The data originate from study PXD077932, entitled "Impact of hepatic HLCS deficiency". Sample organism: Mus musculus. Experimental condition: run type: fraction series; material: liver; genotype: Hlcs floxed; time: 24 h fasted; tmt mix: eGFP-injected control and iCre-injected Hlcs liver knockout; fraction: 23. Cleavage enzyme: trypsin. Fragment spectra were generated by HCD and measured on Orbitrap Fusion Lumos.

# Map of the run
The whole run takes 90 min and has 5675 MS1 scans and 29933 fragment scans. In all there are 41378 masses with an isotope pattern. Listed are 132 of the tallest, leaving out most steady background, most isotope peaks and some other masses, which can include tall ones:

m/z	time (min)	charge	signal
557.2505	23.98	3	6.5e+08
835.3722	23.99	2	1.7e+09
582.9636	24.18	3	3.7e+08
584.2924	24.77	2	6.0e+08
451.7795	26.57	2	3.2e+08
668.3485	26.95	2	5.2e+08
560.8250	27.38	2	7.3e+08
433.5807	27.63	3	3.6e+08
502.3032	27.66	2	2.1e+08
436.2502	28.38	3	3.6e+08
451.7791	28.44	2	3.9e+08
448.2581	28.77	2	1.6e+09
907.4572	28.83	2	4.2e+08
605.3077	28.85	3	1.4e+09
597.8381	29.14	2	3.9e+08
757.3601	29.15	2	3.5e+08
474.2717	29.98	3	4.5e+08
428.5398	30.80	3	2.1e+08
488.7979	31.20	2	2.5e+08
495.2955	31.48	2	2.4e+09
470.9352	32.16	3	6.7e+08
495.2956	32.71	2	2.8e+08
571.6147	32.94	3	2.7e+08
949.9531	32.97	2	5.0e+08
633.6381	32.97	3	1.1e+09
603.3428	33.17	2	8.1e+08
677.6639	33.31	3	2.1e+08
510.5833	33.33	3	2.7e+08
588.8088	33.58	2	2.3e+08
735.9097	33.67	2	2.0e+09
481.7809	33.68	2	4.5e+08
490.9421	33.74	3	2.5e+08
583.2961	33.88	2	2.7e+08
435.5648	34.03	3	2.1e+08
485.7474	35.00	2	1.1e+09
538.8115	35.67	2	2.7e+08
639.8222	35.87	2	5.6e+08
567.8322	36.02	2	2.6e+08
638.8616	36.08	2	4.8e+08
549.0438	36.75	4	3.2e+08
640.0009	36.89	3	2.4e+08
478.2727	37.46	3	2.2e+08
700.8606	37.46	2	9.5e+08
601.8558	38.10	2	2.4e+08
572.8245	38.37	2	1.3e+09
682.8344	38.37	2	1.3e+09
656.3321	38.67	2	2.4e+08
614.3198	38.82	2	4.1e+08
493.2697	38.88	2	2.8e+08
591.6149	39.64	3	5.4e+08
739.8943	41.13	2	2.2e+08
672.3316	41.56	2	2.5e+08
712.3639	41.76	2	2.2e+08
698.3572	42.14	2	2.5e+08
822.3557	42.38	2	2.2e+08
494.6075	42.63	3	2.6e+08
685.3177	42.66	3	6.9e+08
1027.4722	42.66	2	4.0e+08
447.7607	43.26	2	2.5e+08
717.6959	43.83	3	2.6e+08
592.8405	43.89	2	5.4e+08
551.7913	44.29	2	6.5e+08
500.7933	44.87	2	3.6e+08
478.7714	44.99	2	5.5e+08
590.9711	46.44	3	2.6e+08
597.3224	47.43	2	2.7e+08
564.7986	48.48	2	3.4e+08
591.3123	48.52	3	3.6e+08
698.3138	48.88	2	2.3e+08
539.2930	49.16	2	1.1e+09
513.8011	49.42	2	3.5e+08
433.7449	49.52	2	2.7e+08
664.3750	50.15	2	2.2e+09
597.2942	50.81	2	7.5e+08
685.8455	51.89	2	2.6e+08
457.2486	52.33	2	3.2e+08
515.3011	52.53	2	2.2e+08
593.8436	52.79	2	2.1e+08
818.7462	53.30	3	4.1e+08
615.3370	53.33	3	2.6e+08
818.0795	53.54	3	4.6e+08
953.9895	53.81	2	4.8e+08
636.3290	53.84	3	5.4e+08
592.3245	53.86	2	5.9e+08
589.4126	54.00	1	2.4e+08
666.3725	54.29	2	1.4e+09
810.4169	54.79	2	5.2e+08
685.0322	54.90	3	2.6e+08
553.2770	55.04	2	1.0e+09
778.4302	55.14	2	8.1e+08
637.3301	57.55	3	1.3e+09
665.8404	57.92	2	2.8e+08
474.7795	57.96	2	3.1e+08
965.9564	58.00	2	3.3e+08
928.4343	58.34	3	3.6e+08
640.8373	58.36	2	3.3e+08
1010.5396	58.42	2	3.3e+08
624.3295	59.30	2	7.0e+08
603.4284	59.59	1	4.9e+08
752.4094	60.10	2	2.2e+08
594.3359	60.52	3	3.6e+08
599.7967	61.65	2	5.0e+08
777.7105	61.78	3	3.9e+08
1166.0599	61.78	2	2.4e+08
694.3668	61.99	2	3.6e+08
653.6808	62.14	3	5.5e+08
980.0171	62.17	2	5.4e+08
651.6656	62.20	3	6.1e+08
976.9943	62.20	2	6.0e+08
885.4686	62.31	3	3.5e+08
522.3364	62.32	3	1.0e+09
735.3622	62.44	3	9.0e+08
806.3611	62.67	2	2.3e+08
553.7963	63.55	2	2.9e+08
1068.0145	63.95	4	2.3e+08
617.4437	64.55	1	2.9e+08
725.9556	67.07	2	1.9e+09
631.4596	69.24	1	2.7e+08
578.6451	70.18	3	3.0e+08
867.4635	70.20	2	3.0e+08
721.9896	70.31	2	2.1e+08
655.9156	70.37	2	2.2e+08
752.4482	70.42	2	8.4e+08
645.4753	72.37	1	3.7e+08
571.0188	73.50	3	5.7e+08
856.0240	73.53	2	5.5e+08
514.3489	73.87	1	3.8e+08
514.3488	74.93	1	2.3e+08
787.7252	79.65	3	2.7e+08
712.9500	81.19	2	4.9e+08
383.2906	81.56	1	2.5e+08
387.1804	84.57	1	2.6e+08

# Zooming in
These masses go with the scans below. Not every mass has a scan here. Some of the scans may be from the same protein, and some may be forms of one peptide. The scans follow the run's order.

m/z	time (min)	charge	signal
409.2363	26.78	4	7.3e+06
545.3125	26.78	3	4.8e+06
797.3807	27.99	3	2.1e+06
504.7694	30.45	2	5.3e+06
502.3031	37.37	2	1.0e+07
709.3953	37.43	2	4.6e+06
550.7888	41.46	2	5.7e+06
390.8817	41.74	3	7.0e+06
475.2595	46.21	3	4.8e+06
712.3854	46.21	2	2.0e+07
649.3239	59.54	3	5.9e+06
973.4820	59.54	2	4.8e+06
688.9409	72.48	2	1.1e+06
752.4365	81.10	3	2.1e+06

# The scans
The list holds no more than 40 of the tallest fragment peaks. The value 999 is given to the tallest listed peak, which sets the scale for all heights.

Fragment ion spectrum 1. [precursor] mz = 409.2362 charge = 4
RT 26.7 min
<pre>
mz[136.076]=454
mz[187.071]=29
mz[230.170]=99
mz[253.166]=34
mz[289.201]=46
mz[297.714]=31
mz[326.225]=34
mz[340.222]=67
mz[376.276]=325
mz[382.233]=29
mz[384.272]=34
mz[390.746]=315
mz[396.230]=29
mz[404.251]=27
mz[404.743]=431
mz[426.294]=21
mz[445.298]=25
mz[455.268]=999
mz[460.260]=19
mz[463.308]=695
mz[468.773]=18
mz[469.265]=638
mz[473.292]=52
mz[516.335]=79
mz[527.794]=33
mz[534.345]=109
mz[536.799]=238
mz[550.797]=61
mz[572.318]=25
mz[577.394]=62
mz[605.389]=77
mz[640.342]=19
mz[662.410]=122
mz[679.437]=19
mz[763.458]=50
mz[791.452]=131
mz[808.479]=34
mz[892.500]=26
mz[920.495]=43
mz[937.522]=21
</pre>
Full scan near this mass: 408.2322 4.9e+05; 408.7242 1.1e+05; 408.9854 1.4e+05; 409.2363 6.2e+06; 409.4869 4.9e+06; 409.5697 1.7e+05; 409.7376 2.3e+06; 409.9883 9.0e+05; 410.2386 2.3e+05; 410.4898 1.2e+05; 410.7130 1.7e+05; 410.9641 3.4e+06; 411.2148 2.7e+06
Labelled peaks: 376.276: y1; 463.308: y2; 534.345: y3; 426.294: b3; 679.437: b6; 340.222: b6++; 808.479: b7; 404.743: b7++; 937.522: b8; 469.265: b8++; 550.797: b9++; 445.298: y2-H2O; 516.335: y3-H2O; 253.166: b2-NH3; 605.389: b5-NH3; 662.410: b6-NH3; 791.452: b7-NH3; 396.230: b7-NH3++; 920.495: b8-NH3; 460.260: b8-H2O++; 187.071: internal GE; 136.076: imm. Y; 230.170: tag ion
Sequence: LRRPVGEEYASK(tmt) - 99%
From: Haloacid dehalogenase-like hydrolase domain-containing protein 3 (Hdhd3, Q9CYW4)

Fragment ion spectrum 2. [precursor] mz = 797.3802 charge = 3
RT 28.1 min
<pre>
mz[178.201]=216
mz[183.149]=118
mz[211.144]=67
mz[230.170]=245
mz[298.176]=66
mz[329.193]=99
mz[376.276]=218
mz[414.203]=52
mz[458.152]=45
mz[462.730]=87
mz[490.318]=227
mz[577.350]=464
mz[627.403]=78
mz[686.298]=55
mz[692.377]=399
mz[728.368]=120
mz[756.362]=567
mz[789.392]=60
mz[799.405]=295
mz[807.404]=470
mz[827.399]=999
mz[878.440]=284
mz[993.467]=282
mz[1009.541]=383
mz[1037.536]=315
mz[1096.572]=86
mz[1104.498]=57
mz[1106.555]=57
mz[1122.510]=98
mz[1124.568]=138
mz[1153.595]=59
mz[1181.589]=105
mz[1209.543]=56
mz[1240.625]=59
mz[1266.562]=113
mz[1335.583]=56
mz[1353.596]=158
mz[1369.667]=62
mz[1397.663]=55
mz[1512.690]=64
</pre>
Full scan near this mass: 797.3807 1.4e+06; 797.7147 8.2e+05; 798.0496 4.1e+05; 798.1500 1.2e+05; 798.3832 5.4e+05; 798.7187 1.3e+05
Labelled peaks: 376.276: y1; 490.318: y2; 577.350: y3; 692.377: y4; 807.404: y5; 878.440: y6; 993.467: y7; 1122.510: y8; 1209.543: y9; 1266.562: y10; 1353.596: y11; 329.193: b3; 756.362: b7; 827.399: b8; 414.203: b8++; 462.730: b9++; 1037.536: b10; 1124.568: b11; 1181.589: b12; 1397.663: b14; 1512.690: b15; 789.392: y5-H2O; 1104.498: y8-H2O; 1335.583: y11-H2O; 1106.555: b11-H2O; 728.368: a7; 799.405: a8; 1009.541: a10; 1096.572: a11; 1153.595: a12; 1369.667: a14; 183.149: internal PL-CO; 211.144: internal PL; 298.176: internal PLS; 230.170: tag ion
Sequence: TARPNSEAPLSGSEDADDSNK(tmt) - 99%
From: Eukaryotic translation initiation factor 5B (Eif5b, Q05D44)

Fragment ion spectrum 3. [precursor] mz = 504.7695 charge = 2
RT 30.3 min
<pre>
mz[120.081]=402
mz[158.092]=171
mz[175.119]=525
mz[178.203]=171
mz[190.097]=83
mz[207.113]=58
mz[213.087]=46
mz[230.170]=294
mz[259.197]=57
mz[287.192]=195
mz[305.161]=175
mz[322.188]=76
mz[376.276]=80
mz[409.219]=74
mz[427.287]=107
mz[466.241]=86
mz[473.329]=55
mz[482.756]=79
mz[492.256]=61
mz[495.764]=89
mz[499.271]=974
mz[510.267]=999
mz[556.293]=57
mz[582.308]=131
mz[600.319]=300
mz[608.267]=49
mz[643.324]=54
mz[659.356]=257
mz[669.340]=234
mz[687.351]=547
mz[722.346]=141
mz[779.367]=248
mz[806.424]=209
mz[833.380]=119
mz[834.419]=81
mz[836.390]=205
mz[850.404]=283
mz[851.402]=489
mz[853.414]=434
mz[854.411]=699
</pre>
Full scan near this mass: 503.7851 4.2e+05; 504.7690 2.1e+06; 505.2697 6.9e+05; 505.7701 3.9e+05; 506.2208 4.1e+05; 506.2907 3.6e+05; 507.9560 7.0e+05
Labelled peaks: 175.119: y1; 322.188: y2; 409.219: y3; 510.267: y4; 722.346: y6; 287.192: b1; 499.271: b3; 600.319: b4; 687.351: b5; 834.419: b6; 158.092: y1-NH3; 305.161: y2-NH3; 492.256: y4-H2O; 608.267: y5-NH3; 582.308: b4-H2O; 669.340: b5-H2O; 259.197: a1; 659.356: a5; 806.424: a6; 495.764: p-H2O++; 213.087: internal PD; 120.081: imm. F; 230.170: tag ion
Sequence: (tmt)-GPDTSFR - 99%
From: Fibronectin type-III domain-containing protein 3A (Fndc3a, Q8BX90)

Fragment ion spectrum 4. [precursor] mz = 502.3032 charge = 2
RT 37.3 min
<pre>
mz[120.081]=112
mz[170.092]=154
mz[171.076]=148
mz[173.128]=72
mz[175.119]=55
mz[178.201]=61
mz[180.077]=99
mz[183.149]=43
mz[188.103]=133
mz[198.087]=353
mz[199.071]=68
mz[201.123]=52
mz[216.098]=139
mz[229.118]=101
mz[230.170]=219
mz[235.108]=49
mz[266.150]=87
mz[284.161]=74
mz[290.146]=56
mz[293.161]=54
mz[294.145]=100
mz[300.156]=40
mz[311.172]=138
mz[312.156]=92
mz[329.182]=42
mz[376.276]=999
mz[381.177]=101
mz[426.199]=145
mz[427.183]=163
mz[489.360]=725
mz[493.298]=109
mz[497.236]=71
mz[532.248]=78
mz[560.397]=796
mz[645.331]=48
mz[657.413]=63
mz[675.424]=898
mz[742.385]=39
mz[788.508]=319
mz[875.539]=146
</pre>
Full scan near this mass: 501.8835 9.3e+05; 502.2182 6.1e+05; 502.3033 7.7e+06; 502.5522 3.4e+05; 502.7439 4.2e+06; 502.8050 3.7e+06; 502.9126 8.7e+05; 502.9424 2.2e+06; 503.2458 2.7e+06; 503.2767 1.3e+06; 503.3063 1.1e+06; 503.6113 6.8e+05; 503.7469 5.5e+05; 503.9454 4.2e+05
Labelled peaks: 376.276: y1; 489.360: y2; 560.397: y3; 675.424: y4; 788.508: y5; 875.539: y6; 216.098: b2; 329.182: b3; 657.413: y4-H2O; 198.087: b2-H2O; 199.071: b2-NH3; 311.172: b3-H2O; 312.156: b3-NH3; 426.199: b4-H2O; 427.183: b4-NH3; 497.236: b5-H2O; 188.103: a2; 493.298: p-H2O++; 173.128: internal SI-CO; 201.123: internal SI; 229.118: internal ID; 300.156: internal IDA; 230.170: tag ion
Sequence: QSIDALK(tmt) - 99%
From: Eukaryotic translation initiation factor 5B (Eif5b, Q05D44)

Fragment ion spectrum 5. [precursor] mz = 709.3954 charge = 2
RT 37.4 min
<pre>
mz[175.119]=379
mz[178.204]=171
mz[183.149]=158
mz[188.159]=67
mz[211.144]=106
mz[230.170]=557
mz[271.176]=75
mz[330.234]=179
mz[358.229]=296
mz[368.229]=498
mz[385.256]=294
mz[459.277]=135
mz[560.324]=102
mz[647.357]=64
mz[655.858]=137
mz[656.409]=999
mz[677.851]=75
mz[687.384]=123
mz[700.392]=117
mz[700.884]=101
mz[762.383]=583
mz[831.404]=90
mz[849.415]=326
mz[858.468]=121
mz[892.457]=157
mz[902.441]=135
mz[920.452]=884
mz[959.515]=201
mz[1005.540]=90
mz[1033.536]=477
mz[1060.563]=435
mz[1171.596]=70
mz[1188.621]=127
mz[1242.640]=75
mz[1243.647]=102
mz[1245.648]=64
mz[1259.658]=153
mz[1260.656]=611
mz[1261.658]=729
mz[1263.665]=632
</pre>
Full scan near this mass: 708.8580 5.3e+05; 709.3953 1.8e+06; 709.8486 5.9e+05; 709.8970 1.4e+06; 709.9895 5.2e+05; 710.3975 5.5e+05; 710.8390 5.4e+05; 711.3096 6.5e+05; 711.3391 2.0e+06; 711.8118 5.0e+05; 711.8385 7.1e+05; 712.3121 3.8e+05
Labelled peaks: 175.119: y1; 385.256: y3; 656.409: y6; 858.468: y8; 959.515: y9; 1060.563: y10; 358.229: b1; 459.277: b2; 560.324: b3; 647.357: b4; 762.383: b5; 849.415: b6; 920.452: b7; 1033.536: b8; 271.176: y2-NH3; 368.229: y3-NH3; 831.404: b6-H2O; 902.441: b7-H2O; 330.234: a1; 892.457: a7; 1005.540: a8; 700.392: p-H2O++; 700.884: p-NH3++; 183.149: internal IP-CO; 211.144: internal IP; 230.170: tag ion
Sequence: (tmt)-QTTSDSAIPIR - 99%
From: Acetyl-CoA carboxylase 2 (Acacb, E9Q4Z2)

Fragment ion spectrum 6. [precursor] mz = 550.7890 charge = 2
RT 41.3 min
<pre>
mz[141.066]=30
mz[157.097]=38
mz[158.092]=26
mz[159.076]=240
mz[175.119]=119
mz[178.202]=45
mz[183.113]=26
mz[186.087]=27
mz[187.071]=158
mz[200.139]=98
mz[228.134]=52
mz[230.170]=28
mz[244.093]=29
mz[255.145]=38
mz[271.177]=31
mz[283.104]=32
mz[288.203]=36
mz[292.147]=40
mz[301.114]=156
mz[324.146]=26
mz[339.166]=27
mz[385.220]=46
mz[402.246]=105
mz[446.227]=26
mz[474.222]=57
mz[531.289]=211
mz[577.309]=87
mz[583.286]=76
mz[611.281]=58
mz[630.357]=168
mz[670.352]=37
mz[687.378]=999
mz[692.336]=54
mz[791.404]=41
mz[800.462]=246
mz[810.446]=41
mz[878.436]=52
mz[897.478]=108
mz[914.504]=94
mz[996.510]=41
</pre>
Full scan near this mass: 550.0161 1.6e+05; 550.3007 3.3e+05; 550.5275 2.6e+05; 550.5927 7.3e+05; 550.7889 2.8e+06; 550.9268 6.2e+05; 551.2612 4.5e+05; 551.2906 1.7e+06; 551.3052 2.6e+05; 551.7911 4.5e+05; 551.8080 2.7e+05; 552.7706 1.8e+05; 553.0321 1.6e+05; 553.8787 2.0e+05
Labelled peaks: 175.119: y1; 288.203: y2; 402.246: y3; 531.289: y4; 630.357: y5; 687.378: y6; 800.462: y7; 914.504: y8; 187.071: b2; 301.114: b3; 158.092: y1-NH3; 271.177: y2-NH3; 385.220: y3-NH3; 670.352: y6-NH3; 897.478: y8-NH3; 283.104: b3-H2O; 159.076: a2; 157.097: internal GV; 186.087: internal AN; 200.139: internal NL-CO; 228.134: internal NL; 244.093: internal EN
Sequence: DANLGVENLR - 99%
From: Acetyl-CoA carboxylase 2 (Acacb, E9Q4Z2)

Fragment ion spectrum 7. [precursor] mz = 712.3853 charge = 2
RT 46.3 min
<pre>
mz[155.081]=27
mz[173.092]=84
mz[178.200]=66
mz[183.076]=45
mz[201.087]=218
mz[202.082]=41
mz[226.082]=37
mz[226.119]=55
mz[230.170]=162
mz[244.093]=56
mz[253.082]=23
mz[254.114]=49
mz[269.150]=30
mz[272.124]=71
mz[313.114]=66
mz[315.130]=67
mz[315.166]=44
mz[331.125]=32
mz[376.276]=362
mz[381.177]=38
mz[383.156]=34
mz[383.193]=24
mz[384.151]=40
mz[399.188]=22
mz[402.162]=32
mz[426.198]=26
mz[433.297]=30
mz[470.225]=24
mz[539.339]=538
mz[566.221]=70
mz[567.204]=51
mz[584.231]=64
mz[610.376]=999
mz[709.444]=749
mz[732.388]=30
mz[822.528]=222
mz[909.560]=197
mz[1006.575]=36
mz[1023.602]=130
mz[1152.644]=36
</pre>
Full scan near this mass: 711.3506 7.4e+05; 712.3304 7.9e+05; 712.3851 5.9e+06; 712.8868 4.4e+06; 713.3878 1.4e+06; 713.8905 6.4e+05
Labelled peaks: 376.276: y1; 539.339: y2; 610.376: y3; 709.444: y4; 822.528: y5; 909.560: y6; 1023.602: y7; 1152.644: y8; 201.087: b2; 272.124: b3; 1006.575: y7-NH3; 183.076: b2-H2O; 254.114: b3-H2O; 383.156: b4-H2O; 584.231: b6-H2O; 173.092: a2; 202.082: internal NS; 226.082: internal EN-H2O; 244.093: internal EN; 313.114: internal ENS-H2O; 315.130: internal AEN; 315.166: internal NSL; 331.125: internal ENS; 402.162: internal AENS; 230.170: tag ion
Sequence: EAAENSLVAYK(tmt) - 99%
From: 14-3-3 protein epsilon (Ywhae, P62259)

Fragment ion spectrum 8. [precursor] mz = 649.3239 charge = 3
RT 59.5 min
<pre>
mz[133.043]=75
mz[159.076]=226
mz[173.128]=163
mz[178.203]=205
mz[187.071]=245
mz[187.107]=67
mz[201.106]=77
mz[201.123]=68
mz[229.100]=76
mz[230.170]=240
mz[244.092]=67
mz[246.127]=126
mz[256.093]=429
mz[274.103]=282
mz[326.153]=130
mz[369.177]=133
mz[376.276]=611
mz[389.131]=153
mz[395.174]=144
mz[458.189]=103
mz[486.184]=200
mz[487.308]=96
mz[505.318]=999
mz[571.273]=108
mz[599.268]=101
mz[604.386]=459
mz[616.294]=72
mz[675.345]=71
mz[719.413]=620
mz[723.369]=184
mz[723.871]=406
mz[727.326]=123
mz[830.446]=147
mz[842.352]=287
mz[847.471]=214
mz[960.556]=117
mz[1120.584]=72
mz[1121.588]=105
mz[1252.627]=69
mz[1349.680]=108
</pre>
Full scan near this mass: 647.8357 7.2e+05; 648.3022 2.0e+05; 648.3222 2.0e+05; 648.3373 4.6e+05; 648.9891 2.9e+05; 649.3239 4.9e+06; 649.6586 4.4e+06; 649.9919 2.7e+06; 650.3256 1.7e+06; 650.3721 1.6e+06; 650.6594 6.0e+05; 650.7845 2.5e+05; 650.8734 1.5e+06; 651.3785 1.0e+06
Labelled peaks: 376.276: y1; 505.318: y2; 604.386: y3; 719.413: y4; 847.471: y5; 960.556: y6; 1120.584: y7; 723.369: y10++; 187.071: b2; 274.103: b3; 487.308: y2-H2O; 830.446: y5-NH3; 256.093: b3-H2O; 369.177: b4-H2O; 159.076: a2; 173.128: internal SI-CO; 201.106: internal PM-CO; 201.123: internal SI; 229.100: internal PM; 244.092: internal QD; 326.153: internal PPM; 389.131: internal PMC(cam); 486.184: internal PPMC(cam); 599.268: internal PPMC(cam)L; 727.326: internal PPMC(cam)LQ; 133.043: imm. C(cam); 230.170: tag ion
Sequence: DASINPPMC(cam)LQDVEK(tmt) - 99%
From: Carboxylesterase 3B (Ces3b, Q8VCU1)

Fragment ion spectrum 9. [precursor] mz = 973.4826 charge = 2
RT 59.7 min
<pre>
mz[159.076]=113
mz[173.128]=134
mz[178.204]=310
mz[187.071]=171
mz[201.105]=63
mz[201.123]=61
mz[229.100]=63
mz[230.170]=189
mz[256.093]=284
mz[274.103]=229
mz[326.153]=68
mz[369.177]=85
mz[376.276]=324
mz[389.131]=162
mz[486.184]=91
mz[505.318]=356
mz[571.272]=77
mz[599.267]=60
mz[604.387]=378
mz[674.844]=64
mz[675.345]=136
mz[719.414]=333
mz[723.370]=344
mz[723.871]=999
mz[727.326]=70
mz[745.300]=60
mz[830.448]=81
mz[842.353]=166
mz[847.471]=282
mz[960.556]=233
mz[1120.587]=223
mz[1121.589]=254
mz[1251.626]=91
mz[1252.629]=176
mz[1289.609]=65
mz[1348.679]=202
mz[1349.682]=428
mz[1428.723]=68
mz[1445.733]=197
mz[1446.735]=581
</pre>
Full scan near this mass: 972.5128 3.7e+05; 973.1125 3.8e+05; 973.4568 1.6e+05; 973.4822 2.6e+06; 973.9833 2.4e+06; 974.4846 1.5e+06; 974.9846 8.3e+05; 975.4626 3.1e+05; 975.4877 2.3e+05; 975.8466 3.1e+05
The same neutral mass as scan 8, at another charge and at about the same time. The peaks in common include that scan's y1, y2, y3, y4, y5, y6, y7 and y10++.
Labelled peaks: 376.276: y1; 505.318: y2; 604.387: y3; 719.414: y4; 847.471: y5; 960.556: y6; 1120.587: y7; 1251.626: y8; 1348.679: y9; 674.844: y9++; 1445.733: y10; 723.370: y10++; 187.071: b2; 274.103: b3; 830.448: y5-NH3; 256.093: b3-H2O; 369.177: b4-H2O; 159.076: a2; 173.128: internal SI-CO; 201.105: internal PM-CO; 201.123: internal SI; 229.100: internal PM; 326.153: internal PPM; 389.131: internal PMC(cam); 486.184: internal PPMC(cam); 599.267: internal PPMC(cam)L; 727.326: internal PPMC(cam)LQ; 745.300: internal PMC(cam)LQD; 230.170: tag ion; 1121.589: y7 iso1
Sequence: DASINPPMC(cam)LQDVEK(tmt) - 99%
From: Carboxylesterase 3B (Ces3b, Q8VCU1)

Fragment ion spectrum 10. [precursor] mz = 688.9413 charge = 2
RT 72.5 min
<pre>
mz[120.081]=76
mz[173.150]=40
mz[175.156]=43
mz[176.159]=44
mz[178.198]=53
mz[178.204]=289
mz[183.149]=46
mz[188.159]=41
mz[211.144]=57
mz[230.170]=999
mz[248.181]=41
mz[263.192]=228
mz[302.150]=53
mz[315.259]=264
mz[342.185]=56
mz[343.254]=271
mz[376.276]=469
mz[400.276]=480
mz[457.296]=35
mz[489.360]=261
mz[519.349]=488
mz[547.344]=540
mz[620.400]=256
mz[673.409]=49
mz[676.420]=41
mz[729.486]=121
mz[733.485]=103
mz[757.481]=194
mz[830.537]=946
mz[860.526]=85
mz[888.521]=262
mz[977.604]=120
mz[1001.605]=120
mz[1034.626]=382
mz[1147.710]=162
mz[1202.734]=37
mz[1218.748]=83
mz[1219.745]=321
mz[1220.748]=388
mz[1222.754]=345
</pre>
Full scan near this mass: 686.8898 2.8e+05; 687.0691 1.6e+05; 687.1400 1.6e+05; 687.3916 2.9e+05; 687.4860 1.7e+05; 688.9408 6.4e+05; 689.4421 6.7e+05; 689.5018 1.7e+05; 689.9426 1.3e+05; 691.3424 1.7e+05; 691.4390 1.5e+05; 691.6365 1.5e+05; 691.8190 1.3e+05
Labelled peaks: 376.276: y1; 489.360: y2; 620.400: y3; 733.485: y4; 830.537: y5; 977.604: y6; 1034.626: y7; 343.254: b1; 400.276: b2; 547.344: b3; 757.481: b5; 888.521: b6; 1001.605: b7; 315.259: a1; 519.349: a3; 729.486: a5; 860.526: a6; 183.149: internal PL-CO; 211.144: internal PL; 302.150: internal GFP; 342.185: internal PLM; 120.081: imm. F; 230.170: tag ion
Sequence: (tmt)-IGFPLMIK(tmt) - 99%
From: Acetyl-CoA carboxylase 2 (Acacb, E9Q4Z2)

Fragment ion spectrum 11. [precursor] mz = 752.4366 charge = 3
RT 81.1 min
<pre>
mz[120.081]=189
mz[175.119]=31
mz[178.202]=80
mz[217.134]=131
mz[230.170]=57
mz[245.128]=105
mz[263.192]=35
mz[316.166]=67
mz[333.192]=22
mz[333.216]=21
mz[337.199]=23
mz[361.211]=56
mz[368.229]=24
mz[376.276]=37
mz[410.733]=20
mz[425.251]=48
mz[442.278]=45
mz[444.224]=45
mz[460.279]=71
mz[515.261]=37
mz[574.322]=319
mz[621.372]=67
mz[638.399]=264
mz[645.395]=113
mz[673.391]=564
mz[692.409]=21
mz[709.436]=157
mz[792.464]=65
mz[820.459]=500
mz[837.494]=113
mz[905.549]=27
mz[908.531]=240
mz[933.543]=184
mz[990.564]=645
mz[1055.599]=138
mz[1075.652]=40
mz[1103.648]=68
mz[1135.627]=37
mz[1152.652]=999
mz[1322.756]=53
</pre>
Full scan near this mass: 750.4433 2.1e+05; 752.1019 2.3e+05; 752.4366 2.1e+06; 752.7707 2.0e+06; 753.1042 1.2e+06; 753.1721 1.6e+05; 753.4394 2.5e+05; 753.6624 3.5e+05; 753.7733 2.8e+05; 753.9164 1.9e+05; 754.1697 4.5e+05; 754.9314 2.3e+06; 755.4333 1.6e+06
Labelled peaks: 175.119: y1; 442.278: y4; 638.399: y6; 709.436: y7; 837.494: y8; 908.531: y9; 1055.599: y10; 1152.652: y11; 1322.756: y13; 361.211: b1; 460.279: b2; 574.322: b3; 673.391: b4; 820.459: b5; 933.543: b6; 990.564: b7; 1103.648: b8; 368.229: y3-NH3; 425.251: y4-NH3; 621.372: y6-NH3; 692.409: y7-NH3; 410.733: y8-NH3++; 1135.627: y11-NH3; 333.216: a1; 645.395: a4; 792.464: a5; 905.549: a6; 1075.652: a8; 217.134: internal PF-CO; 245.128: internal PF; 316.166: internal PFA; 444.224: internal PFAQ; 515.261: internal PFAQA; 120.081: imm. F; 230.170: tag ion
Sequence: (tmt)-MVNVFLGIPFAQAPVGPLR - 99%
From: Carboxylesterase 3B (Ces3b, Q8VCU1)

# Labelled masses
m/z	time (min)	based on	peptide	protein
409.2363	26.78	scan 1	LRRPVGEEYASK(tmt)	Hdhd3
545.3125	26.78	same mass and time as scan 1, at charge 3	LRRPVGEEYASK(tmt)	Hdhd3
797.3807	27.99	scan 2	TARPNSEAPLSGSEDADDSNK(tmt)	Eif5b
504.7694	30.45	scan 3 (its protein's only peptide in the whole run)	(tmt)-GPDTSFR	Fndc3a (rests on one peptide)
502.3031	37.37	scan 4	QSIDALK(tmt)	Eif5b
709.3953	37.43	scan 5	(tmt)-QTTSDSAIPIR	Acacb
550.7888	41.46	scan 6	DANLGVENLR	Acacb
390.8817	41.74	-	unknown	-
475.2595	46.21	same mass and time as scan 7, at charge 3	EAAENSLVAYK(tmt)	Ywhae
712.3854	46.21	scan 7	EAAENSLVAYK(tmt)	Ywhae
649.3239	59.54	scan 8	DASINPPMC(cam)LQDVEK(tmt)	Ces3b
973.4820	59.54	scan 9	DASINPPMC(cam)LQDVEK(tmt)	Ces3b
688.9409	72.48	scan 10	(tmt)-IGFPLMIK(tmt)	Acacb
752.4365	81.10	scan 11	(tmt)-MVNVFLGIPFAQAPVGPLR	Ces3b

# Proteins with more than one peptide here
- Scans 2 and 4: 2 peptides of Eukaryotic translation initiation factor 5B (Eif5b, Q05D44). These scans cover residues 127-147 and 1185-1191 of its 1216 residues.
- Scans 5, 6 and 10: 3 peptides of Acetyl-CoA carboxylase 2 (Acacb, E9Q4Z2). These scans cover residues 437-444, 1628-1638 and 1890-1899 of its 2448 residues.
- Scans 8, 9 and 11: 2 peptides of Carboxylesterase 3B (Ces3b, Q8VCU1). These scans cover residues 59-77 and 92-106 of its 571 residues.